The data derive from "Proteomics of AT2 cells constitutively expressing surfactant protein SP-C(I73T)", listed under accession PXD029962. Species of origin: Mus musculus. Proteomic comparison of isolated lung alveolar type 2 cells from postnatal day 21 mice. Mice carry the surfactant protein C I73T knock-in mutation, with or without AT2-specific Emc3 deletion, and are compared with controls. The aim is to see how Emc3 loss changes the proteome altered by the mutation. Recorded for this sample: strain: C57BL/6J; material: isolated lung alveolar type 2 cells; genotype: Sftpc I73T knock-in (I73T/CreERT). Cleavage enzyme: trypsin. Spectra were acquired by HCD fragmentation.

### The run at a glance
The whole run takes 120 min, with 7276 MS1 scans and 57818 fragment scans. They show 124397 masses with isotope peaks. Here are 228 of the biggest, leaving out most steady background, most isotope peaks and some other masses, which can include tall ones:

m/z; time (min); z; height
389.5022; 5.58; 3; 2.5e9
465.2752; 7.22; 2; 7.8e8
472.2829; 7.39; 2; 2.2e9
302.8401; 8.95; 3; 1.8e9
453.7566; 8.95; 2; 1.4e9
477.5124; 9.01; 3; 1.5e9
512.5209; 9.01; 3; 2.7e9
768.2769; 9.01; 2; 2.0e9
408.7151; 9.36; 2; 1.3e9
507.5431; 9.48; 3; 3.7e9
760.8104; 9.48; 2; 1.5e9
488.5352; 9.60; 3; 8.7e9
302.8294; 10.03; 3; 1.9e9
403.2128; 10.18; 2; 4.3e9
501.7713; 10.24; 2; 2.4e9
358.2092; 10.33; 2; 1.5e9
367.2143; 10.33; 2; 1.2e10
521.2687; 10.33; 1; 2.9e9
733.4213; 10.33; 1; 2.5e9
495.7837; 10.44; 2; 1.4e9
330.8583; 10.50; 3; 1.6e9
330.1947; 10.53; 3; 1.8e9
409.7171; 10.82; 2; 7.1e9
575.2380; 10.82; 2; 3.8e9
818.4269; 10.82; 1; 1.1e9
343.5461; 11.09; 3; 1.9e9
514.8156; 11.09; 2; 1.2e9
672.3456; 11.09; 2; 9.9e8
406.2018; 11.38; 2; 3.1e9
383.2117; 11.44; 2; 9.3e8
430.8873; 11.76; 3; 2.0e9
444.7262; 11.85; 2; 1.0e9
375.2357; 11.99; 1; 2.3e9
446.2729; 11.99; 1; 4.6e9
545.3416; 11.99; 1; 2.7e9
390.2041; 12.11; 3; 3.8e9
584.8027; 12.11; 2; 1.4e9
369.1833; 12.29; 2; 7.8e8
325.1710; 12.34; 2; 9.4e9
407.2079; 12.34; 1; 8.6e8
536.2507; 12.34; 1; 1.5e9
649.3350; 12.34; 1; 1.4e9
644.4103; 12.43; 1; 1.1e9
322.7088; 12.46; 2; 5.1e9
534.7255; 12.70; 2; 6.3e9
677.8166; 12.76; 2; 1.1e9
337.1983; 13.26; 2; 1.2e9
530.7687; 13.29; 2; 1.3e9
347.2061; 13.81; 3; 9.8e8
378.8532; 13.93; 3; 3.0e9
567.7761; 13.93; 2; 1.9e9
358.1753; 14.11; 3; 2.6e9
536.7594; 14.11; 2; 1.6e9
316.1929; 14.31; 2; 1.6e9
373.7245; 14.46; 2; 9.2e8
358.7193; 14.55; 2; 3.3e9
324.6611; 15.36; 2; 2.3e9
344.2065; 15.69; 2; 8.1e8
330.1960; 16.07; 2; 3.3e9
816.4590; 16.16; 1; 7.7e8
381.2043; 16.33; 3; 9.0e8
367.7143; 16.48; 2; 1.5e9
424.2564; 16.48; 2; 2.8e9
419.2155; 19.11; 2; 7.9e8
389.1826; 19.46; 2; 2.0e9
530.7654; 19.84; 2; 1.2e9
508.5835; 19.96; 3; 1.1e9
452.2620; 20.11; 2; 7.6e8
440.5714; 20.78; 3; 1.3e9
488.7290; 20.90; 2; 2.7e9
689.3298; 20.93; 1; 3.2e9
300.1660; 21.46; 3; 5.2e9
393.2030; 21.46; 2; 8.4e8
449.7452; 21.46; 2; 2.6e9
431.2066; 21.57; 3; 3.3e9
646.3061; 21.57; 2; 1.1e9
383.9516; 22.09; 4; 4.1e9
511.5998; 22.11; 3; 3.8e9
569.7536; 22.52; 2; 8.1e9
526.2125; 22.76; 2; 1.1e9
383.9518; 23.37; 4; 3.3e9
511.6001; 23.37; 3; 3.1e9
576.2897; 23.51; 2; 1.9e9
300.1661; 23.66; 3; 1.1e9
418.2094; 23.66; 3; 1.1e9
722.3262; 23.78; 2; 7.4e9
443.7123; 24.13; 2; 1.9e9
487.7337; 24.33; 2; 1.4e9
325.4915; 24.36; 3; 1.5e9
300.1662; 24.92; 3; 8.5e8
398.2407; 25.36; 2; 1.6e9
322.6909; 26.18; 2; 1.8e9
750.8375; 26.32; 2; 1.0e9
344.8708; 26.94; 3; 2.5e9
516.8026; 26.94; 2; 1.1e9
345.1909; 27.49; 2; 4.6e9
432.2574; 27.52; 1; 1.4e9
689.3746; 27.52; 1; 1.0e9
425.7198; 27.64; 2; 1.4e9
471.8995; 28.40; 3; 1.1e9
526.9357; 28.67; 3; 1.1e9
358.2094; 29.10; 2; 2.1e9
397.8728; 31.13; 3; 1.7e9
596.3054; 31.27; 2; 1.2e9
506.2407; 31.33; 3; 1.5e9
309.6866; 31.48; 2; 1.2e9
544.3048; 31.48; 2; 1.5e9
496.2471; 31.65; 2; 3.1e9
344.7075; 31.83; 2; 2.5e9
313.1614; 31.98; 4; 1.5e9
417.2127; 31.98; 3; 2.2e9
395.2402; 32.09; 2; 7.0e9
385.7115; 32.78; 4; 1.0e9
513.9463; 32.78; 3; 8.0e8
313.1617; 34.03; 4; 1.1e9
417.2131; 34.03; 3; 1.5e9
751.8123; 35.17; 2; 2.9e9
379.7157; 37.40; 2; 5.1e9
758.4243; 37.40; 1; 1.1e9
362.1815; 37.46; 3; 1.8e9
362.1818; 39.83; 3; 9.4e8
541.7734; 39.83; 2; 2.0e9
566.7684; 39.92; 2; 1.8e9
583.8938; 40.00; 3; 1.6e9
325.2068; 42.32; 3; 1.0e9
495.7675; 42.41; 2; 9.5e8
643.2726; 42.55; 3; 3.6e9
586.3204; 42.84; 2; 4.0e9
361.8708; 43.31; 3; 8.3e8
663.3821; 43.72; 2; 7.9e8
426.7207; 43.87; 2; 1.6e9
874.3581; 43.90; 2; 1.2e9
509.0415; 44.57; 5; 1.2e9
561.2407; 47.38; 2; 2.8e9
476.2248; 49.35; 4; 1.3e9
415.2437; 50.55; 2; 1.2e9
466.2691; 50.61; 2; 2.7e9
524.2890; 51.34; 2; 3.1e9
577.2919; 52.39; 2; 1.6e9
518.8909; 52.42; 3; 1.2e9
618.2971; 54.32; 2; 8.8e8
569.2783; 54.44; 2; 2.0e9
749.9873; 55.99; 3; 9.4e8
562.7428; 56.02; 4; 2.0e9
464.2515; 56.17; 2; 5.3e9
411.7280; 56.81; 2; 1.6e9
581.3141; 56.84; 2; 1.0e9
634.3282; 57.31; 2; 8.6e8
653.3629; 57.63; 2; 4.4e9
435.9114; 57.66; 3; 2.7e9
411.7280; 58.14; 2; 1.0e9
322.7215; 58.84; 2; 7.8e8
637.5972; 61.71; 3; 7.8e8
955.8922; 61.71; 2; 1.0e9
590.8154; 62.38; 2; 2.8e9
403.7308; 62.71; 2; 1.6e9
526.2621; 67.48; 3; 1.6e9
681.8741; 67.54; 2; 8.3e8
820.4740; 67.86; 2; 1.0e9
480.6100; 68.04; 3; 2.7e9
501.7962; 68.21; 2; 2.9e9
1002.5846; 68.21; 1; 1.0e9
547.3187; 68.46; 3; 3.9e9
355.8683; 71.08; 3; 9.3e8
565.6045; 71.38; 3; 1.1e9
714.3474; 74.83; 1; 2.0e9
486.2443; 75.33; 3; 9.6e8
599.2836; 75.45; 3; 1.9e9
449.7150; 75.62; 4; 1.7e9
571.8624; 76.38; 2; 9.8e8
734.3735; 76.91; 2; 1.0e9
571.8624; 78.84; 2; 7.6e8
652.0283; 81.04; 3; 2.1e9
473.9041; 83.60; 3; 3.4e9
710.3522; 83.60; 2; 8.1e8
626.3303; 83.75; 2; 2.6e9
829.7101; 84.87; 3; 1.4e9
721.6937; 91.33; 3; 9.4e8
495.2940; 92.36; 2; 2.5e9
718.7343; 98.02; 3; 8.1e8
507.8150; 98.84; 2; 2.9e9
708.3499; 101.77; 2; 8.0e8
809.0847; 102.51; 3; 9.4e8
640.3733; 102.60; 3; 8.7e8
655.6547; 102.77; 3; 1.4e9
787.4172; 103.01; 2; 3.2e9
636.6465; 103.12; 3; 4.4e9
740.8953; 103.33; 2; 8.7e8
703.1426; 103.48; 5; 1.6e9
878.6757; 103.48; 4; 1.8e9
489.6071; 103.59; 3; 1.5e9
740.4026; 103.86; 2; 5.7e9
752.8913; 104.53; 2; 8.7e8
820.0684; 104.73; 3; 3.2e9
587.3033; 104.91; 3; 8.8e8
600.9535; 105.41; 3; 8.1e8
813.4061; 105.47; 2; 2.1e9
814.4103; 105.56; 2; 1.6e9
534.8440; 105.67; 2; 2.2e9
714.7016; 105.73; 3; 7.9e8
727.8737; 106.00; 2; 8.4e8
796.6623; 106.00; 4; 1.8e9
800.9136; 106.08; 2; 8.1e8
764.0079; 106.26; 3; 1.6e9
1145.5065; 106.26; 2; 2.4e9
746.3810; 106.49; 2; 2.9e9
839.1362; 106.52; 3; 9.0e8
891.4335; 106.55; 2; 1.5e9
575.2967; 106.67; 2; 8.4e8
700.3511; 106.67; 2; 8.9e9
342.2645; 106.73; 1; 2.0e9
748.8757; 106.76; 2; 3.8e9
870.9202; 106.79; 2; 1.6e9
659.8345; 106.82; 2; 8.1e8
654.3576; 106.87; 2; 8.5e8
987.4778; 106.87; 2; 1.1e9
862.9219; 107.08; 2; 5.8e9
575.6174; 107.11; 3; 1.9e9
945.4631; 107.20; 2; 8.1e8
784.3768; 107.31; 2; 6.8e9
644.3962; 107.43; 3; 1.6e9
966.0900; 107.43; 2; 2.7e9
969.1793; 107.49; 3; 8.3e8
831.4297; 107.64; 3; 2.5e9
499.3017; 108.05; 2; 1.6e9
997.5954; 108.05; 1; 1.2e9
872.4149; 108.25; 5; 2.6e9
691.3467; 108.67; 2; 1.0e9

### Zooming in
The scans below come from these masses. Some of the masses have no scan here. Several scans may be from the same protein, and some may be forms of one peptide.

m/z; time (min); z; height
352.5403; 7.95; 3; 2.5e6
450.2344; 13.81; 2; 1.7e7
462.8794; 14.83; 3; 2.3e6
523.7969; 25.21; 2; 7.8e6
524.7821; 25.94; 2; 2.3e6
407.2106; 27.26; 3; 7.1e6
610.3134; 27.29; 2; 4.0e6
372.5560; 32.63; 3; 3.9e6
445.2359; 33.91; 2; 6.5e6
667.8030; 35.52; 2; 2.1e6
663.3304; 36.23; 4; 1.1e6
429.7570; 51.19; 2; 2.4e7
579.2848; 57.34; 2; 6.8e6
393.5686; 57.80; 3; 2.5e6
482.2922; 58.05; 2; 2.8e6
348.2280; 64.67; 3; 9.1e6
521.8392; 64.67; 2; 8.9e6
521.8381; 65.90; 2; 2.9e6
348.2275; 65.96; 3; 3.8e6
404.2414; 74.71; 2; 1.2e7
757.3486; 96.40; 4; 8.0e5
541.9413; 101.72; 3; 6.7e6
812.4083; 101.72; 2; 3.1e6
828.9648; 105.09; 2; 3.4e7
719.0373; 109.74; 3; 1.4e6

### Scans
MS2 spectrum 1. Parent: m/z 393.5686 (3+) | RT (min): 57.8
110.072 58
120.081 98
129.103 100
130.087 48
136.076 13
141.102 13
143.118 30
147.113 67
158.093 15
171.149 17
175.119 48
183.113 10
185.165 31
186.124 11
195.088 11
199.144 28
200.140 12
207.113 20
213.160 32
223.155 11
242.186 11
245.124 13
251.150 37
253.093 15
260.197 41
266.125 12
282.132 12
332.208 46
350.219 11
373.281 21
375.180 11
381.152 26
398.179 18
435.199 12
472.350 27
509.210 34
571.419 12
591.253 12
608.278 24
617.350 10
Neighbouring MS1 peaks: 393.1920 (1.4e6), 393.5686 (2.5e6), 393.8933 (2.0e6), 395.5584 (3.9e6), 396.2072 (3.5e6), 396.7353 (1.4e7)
Fragment assignments:
129.103,y1-H2O
147.113,y1
110.072,imm H
130.087,y1-NH3
260.197,y2
509.210,b5
472.350,y4
381.152,b4
608.278,b6
373.281,y3
266.125,b3
571.419,y5
591.253,b6-NH3
242.186,y2-H2O
Matches:
  AGHDQVVVLLK - near certain, 99%

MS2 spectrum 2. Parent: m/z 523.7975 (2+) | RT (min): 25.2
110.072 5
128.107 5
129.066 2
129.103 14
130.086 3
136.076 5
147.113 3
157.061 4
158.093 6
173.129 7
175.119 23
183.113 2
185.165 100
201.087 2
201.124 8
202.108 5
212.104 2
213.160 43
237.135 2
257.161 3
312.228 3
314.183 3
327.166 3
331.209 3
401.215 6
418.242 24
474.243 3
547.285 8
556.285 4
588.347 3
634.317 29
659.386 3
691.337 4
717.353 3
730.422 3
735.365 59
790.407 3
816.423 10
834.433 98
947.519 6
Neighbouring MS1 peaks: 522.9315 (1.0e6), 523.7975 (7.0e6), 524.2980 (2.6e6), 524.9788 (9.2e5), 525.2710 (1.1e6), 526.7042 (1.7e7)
Fragment assignments:
185.165,a2
834.433,y8
735.365,y7
213.160,b2
634.317,y6
418.242,y4
175.119,y1
816.423,y8-H2O
201.124,internal-VT
547.285,y5
173.129,internal-VT-CO
158.093,y1-NH3
401.215,y4-NH3
947.519,y9
717.353,y7-H2O
314.183,y3-NH3
331.209,y3
257.161,y2-NH3
312.228,b3
183.113,internal-VT-H2O
Matches:
  VIVTSESGVR - near certain, 99%

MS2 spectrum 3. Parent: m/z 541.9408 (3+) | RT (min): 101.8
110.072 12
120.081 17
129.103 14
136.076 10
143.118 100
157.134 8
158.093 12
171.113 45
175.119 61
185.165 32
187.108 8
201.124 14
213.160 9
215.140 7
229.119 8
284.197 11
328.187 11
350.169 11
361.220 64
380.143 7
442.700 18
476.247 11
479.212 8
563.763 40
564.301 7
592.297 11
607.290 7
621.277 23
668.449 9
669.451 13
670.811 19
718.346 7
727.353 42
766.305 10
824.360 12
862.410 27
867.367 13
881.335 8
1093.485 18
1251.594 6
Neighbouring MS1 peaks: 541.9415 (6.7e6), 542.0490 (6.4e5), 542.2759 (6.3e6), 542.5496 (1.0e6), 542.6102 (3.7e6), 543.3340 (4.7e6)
Fragment assignments:
143.118,a2
361.220,y3
175.119,y1
171.113,b2
727.353,y13(2+)
185.165,internal-VL-CO
862.410,y8
621.277,y11(2+)
670.811,y12(2+)
158.093,y1-NH3
284.197,b3
476.247,y4
350.169,internal-LVD[Cation:Na]
213.160,internal-VL
479.212,internal-VD[Cation:Na]LE
187.108,internal-SV
380.143,internal-D[Cation:Na]LE
607.290,y5
718.346,y13-H2O(2+)
Matches:
  AVLVDLEPGTMDSVR and a sodium ion in place of a proton (+21.982 Da), position not fixed by the fragments - very likely, 90%

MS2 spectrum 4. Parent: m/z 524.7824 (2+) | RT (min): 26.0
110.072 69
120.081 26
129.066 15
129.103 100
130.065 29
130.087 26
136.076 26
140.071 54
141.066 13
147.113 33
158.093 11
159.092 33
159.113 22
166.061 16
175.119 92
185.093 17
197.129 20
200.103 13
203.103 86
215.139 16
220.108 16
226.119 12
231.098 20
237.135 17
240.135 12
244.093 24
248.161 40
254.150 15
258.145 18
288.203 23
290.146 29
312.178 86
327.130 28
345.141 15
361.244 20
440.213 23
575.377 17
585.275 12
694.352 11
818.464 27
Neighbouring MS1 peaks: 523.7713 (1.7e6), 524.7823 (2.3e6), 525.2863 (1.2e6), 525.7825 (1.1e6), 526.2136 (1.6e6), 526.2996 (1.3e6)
Fragment assignments:
129.103,y1-H2O
203.103,a2
248.161,y2
147.113,y1
327.130,internal-DQT-H2O
818.464,y7
130.087,y1-NH3
231.098,b2
361.244,y3
575.377,y5
345.141,internal-DQT
Matches:
  TEDQTLITK - near certain, 99%

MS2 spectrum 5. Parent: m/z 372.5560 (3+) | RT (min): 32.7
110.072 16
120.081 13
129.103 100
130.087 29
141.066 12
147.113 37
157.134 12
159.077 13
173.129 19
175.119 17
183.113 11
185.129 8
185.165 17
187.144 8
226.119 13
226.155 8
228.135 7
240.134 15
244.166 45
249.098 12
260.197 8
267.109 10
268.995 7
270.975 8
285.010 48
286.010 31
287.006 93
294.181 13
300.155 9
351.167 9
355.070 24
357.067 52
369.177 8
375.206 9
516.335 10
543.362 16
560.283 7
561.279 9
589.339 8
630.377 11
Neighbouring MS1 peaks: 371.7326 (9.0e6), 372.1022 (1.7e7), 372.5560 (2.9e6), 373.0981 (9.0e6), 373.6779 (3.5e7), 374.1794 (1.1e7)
Fragment assignments: -
Matches: unassigned

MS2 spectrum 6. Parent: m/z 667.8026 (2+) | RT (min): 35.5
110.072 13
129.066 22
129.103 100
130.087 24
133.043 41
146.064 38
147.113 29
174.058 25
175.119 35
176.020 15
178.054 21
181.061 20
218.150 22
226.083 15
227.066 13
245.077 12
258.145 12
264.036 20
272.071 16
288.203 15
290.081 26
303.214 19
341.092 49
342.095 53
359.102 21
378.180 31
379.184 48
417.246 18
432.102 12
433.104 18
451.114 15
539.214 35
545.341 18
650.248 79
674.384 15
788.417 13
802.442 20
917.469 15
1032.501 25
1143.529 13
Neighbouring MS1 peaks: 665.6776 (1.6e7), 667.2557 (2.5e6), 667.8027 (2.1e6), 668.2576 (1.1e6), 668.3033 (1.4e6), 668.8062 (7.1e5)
Fragment assignments:
129.103,y1-H2O
146.064,a1
147.113,y1
1032.501,y8
174.058,b1
130.087,y1-NH3
802.442,y6
303.214,y2
545.341,y4
917.469,y7
674.384,y5
1143.529,y9-H2O
Matches:
  [Acetyl]-MEDDQELERK - near certain, 99%

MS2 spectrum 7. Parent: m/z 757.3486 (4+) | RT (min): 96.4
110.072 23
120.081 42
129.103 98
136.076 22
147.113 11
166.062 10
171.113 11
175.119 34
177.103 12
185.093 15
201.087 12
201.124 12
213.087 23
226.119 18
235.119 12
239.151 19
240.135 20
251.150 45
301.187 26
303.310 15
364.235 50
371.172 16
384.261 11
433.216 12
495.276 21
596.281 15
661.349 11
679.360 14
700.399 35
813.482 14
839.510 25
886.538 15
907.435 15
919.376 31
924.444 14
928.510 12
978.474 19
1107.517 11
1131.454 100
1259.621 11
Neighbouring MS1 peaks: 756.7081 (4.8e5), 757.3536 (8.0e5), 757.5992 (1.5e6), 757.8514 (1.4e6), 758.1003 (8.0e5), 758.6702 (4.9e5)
Fragment assignments:
1131.454,y9
364.235,b3
251.150,b2
120.081,imm F
175.119,y1
919.376,y7
213.087,internal-PD
110.072,imm H
136.076,imm Y
495.276,b4
371.172,y6-H2O(2+)
185.093,internal-PS
596.281,y5
924.444,b8
679.360,b6
201.087,internal-EA
433.216,y4
171.113,internal-AV
661.349,b6-H2O
Matches:
  IHIMPSMNPDGFEAVQKPDC[Carbamidomethyl]YYSNGR - very likely, 90%

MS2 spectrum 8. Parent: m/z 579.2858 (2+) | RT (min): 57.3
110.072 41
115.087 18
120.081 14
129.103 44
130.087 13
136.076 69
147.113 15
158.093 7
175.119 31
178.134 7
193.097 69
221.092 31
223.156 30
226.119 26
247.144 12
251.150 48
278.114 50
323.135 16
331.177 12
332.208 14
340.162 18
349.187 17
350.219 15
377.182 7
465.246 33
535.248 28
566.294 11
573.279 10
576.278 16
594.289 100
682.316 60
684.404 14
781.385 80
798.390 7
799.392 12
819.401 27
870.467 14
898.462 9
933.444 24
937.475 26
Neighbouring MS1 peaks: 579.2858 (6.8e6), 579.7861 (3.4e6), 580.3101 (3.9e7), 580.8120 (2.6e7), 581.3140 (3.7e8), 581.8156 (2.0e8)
Fragment assignments:
781.385,y7
193.097,a2
136.076,imm Y
682.316,y6
278.114,b3
221.092,b2
175.119,y1
535.248,y5
937.475,y9
349.187,a4
120.081,imm F
247.144,internal-VF
158.093,y1-NH3
377.182,b4
Matches:
  GYGVVFSSGER - near certain, 99%

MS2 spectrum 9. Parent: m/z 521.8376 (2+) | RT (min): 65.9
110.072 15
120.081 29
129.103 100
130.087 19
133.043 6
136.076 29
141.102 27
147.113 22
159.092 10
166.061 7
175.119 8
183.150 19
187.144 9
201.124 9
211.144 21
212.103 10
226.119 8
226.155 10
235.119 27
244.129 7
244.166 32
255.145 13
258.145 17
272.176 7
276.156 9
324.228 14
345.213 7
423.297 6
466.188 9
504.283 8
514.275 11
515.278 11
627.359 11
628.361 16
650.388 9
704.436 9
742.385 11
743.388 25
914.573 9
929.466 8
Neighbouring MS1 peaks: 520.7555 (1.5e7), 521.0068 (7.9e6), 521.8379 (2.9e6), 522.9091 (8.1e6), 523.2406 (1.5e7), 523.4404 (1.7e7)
Fragment assignments:
129.103,y1-H2O
244.166,y2
120.081,imm F
147.113,y1
130.087,y1-NH3
324.228,internal-PLI
226.155,b2
914.573,y8
704.436,y6
345.213,y3
423.297,internal-PLIV
Matches:
  KPLIVFTPK - near certain, 99%

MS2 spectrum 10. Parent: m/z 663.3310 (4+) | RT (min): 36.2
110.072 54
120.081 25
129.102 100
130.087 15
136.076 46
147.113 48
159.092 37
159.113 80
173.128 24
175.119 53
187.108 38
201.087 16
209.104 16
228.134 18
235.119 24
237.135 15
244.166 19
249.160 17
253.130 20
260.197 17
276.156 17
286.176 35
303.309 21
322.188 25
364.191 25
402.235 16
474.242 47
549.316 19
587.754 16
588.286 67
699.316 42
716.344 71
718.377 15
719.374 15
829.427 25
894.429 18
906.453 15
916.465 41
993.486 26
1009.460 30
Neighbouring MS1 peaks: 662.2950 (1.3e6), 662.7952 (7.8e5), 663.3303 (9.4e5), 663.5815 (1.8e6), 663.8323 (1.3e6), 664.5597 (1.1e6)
Fragment assignments:
159.113,a2
716.344,y7
588.286,y6
110.072,imm H
175.119,y1
474.242,y5
699.316,y7-NH3
916.465,y9
187.108,b2
286.176,b3
1009.460,b10
829.427,y8
894.429,b9
209.104,internal-HA
237.135,internal-VH
Matches:
  SVVVHAGEDDLGKGGNQASLQNGNAGR - very likely, 90%

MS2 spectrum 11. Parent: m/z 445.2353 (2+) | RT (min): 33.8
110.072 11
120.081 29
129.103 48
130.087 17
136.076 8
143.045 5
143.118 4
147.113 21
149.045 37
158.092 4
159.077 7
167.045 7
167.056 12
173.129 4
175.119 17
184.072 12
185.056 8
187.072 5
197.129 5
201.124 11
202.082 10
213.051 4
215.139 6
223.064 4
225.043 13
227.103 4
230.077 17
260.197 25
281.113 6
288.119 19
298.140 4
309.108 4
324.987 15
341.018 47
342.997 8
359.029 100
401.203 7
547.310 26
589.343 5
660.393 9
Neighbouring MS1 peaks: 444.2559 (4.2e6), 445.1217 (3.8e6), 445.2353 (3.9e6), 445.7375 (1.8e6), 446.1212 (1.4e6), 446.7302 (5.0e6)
Fragment assignments:
129.103,y1-H2O
547.310,y5
260.197,y2
147.113,y1
288.119,internal-TGE
130.087,y1-NH3
230.077,b2
202.082,a2
660.393,y6
401.203,internal-ITGE
213.051,b2-NH3
Matches:
  NDITGELK - near certain, 99%

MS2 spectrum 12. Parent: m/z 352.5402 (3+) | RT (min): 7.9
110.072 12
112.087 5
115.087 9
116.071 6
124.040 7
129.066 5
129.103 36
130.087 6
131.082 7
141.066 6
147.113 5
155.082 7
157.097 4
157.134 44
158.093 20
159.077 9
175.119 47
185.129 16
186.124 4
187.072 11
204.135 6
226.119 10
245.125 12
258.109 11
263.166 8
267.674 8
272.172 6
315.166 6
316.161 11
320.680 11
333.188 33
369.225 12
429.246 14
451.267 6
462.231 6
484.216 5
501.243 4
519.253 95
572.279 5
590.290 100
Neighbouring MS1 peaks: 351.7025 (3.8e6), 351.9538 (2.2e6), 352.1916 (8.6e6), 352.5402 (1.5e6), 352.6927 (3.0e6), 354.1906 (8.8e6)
Fragment assignments:
129.103,y1-H2O
429.246,y4
316.161,y6(2+)
204.135,y2
315.166,y3-NH3
130.087,y1-NH3
147.113,y1
186.124,y2-H2O
Matches:
  KAKPAMPQGK - very likely, 90%

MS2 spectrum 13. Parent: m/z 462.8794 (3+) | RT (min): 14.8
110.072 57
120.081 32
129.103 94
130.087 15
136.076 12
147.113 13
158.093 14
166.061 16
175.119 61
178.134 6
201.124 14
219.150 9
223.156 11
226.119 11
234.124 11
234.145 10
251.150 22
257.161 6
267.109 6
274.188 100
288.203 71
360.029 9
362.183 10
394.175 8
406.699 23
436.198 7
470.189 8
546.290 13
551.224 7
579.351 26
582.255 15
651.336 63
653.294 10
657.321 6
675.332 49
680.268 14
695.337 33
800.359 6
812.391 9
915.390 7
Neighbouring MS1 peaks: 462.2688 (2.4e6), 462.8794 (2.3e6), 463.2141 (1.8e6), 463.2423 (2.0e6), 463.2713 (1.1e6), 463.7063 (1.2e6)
Fragment assignments:
129.103,y1-H2O
120.081,imm F
582.255,y5
130.087,y1-NH3
201.124,a2
147.113,y1
653.294,y6
234.145,y2
394.175,y3
915.390,y8
800.359,y7
Matches:
  VEDKDFASTC[Carbamidomethyl]SK - very likely, 90%

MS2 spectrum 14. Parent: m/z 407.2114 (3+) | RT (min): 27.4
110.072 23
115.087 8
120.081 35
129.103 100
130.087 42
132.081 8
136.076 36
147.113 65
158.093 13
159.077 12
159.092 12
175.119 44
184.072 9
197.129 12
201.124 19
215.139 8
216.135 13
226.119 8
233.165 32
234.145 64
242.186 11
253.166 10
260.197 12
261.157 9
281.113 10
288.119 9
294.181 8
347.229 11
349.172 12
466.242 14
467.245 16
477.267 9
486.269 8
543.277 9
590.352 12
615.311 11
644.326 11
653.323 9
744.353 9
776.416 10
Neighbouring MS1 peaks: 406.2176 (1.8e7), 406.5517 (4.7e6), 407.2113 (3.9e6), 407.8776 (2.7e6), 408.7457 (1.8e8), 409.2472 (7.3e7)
Fragment assignments:
129.103,y1-H2O
147.113,y1
234.145,y2
130.087,y1-NH3
216.135,y2-H2O
590.352,y5
349.172,y3
776.416,y7
288.119,internal-TGE
477.267,y4
Matches:
  NDITGELKDSK - near certain, 99%

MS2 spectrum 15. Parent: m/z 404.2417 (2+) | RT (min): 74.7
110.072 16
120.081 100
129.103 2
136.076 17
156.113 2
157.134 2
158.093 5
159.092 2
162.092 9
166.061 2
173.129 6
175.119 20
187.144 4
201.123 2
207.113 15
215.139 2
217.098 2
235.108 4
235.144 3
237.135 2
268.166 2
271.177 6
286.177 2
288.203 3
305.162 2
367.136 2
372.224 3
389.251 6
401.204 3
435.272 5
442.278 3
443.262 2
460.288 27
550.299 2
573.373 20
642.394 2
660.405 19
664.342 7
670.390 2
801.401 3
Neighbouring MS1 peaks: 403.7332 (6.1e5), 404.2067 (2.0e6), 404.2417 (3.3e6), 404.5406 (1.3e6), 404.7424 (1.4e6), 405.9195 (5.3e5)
Fragment assignments:
120.081,imm F
460.288,y4
573.373,y5
175.119,y1
660.405,y6
207.113,a2
271.177,y2-NH3
173.129,internal-SI-CO
389.251,y3
158.093,y1-NH3
235.108,b2
187.144,internal-TL-CO
372.224,y3-NH3
442.278,y4-H2O
288.203,y2
215.139,internal-TL
268.166,internal-IAT-H2O
443.262,y4-NH3
642.394,y6-H2O
201.123,internal-SI
217.098,b2-H2O
286.177,internal-IAT
Matches:
  FSIATLR - near certain, 99%

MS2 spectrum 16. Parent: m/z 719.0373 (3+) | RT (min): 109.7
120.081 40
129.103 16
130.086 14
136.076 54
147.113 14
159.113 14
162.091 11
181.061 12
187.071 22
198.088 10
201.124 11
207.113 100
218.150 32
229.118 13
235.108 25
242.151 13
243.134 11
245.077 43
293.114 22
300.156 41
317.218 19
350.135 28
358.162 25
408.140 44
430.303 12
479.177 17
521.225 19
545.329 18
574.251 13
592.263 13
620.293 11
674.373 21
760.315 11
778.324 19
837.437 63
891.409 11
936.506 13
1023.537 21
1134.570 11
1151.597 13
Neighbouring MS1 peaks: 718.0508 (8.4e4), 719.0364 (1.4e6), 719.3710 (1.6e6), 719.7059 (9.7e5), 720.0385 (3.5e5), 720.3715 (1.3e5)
Fragment assignments:
207.113,a2
837.437,y7
136.076,imm Y
408.140,internal-YED
245.077,internal-DE
300.156,internal-ELG
120.081,imm F
218.150,y2
350.135,b3
235.108,b2
358.162,internal-DEL
187.071,internal-GE
293.114,internal-YE
1023.537,y9
674.373,y6
317.218,y3
778.324,b7
521.225,internal-YEDL
545.329,y5
479.177,b4
129.103,y1-H2O
159.113,y3(2+)
130.086,y1-NH3
147.113,y1
592.263,b5
574.251,b5-H2O
1151.597,y10
242.151,internal-IQ
229.118,internal-DL
936.506,y8
430.303,y4
201.124,y2-NH3
1134.570,y10-NH3
891.409,b8
243.134,internal-EL
760.315,b7-H2O
Matches:
  SFDELGEIIQSVYEDLVAK - near certain, 99%

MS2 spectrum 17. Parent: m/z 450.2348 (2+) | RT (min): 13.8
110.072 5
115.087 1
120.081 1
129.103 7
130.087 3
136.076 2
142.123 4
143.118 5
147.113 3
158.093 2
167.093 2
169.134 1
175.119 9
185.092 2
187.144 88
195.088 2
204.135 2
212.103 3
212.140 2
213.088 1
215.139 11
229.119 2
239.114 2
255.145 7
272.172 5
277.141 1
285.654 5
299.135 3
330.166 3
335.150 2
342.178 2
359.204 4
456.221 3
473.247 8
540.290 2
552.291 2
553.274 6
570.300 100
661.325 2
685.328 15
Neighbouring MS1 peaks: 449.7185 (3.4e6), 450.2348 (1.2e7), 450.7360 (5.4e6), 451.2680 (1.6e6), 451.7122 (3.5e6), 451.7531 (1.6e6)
Fragment assignments:
570.300,y5
187.144,a2
685.328,y6
215.139,b2
175.119,y1
473.247,y4
255.145,y2-NH3
553.274,y5-NH3
272.172,y2
285.654,y5(2+)
359.204,y3
456.221,y4-NH3
330.166,b3
299.135,internal-PNS
212.103,internal-PN
229.119,internal-LD
158.093,y1-NH3
552.291,y5-H2O
342.178,y3-NH3
185.092,internal-SP
277.141,y5-NH3(2+)
213.088,internal-DP
Matches:
  TLDPNSPR - near certain, 99%

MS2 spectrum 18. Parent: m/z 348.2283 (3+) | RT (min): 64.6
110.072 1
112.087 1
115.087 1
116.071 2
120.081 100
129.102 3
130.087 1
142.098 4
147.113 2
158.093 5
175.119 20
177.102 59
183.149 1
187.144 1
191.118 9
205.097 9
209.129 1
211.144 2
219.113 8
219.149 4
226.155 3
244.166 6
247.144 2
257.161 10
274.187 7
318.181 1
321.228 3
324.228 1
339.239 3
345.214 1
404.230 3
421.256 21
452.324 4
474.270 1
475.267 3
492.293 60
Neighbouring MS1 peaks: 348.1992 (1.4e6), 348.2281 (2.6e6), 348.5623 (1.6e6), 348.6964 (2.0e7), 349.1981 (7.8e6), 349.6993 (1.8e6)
The same neutral mass as scan 9, at another charge. The peaks in common include that scan's b2, y1, y2 and y3.
Fragment assignments:
120.081,imm F
244.166,y2
452.324,b4
339.239,b3
226.155,b2
321.228,b3-H2O
129.102,y1-H2O
147.113,y1
474.270,y4-H2O
209.129,b2-NH3
130.087,y1-NH3
324.228,internal-PLI
345.214,y3
Matches:
  KPLIVFTPK - near certain, 99%

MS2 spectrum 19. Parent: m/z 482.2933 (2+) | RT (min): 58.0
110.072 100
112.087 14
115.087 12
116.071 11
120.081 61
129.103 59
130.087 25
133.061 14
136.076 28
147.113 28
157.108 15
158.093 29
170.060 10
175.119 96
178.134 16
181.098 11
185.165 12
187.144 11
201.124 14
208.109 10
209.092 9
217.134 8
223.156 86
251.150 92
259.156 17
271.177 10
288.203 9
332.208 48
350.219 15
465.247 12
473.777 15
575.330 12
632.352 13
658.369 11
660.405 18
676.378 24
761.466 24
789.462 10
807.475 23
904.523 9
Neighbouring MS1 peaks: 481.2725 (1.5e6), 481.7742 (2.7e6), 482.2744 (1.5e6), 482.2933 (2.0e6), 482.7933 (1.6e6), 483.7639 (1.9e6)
Compared with scan 15, this peptide measures about 156.10 Da heavier. Recurring here: that scan's y1, y2 and y6.
Fragment assignments:
175.119,y1
120.081,imm F
158.093,y1-NH3
676.378,b6
761.466,a7
807.475,y7
660.405,y6
157.108,y1-H2O
473.777,precursor-NH3(2+)
112.087,imm R-NH3
575.330,b5
658.369,b6-H2O
789.462,b7
271.177,y2-NH3
288.203,y2
Matches:
  RFSIATLR - near certain, 99%

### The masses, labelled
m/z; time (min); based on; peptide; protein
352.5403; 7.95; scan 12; KAKPAMPQGK; Acly
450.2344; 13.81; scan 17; TLDPNSPR; Cyp2a5 (or a close relative)
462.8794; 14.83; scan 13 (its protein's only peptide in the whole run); VEDKDFASTC[Carbamidomethyl]SK; Bmal1 (rests on one peptide)
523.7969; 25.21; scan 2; VIVTSESGVR; Ttll12
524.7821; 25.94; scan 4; TEDQTLITK; Cstf3
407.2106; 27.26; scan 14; NDITGELKDSK; Nqo1
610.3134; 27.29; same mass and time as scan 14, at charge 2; NDITGELKDSK; Nqo1
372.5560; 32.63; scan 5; unlabelled; -
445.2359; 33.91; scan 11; NDITGELK; Nqo1
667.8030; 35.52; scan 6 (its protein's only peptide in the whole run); [Acetyl]-MEDDQELERK; Polr1d (rests on one peptide)
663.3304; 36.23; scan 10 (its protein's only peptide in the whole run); SVVVHAGEDDLGKGGNQASLQNGNAGR; Sod3 (rests on one peptide)
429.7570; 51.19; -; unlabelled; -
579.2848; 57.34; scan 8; GYGVVFSSGER; Cyp2a5
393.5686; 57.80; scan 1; AGHDQVVVLLK; Cybc1
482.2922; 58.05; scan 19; RFSIATLR; Cyp2a5 (or a close relative)
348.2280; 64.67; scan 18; KPLIVFTPK; Ogdh
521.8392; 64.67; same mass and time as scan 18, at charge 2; KPLIVFTPK; Ogdh
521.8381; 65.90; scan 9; KPLIVFTPK; Ogdh
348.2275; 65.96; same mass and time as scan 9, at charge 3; KPLIVFTPK; Ogdh
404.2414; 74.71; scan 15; FSIATLR; Cyp2a5 (or a close relative)
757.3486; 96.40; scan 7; IHIMPSMNPDGFEAVQKPDC[Carbamidomethyl]YYSNGR; Cpm
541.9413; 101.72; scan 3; AVLVDLEPGTMDSVR with a sodium ion in place of a proton (+21.982 Da); the site is not settled; Tubb4b (or a close relative)
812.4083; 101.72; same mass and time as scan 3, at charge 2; AVLVDLEPGTMDSVR plus a sodium ion in place of a proton (+21.982 Da), site not determined; Tubb4b (or a close relative)
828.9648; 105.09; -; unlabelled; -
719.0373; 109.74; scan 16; SFDELGEIIQSVYEDLVAK; Acly

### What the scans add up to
- Scans 8, 15, 17 and 19: 4 peptides of Cytochrome P450 2A5 (Cyp2a5, P20852). These scans cover residues 113-123, 129-136 and 258-265 of its 494 residues. 3 of the peptides could also come from a close relative.
- Scans 11 and 14: 2 peptides of NAD(P)H dehydrogenase [quinone] 1 (Nqo1, Q64669). These scans cover residues 54-64 of its 274 residues.
- Scans 12 and 16: 2 peptides of ATP-citrate synthase (Acly, Q91V92). These scans cover residues 469-478 and 779-797 of its 1091 residues.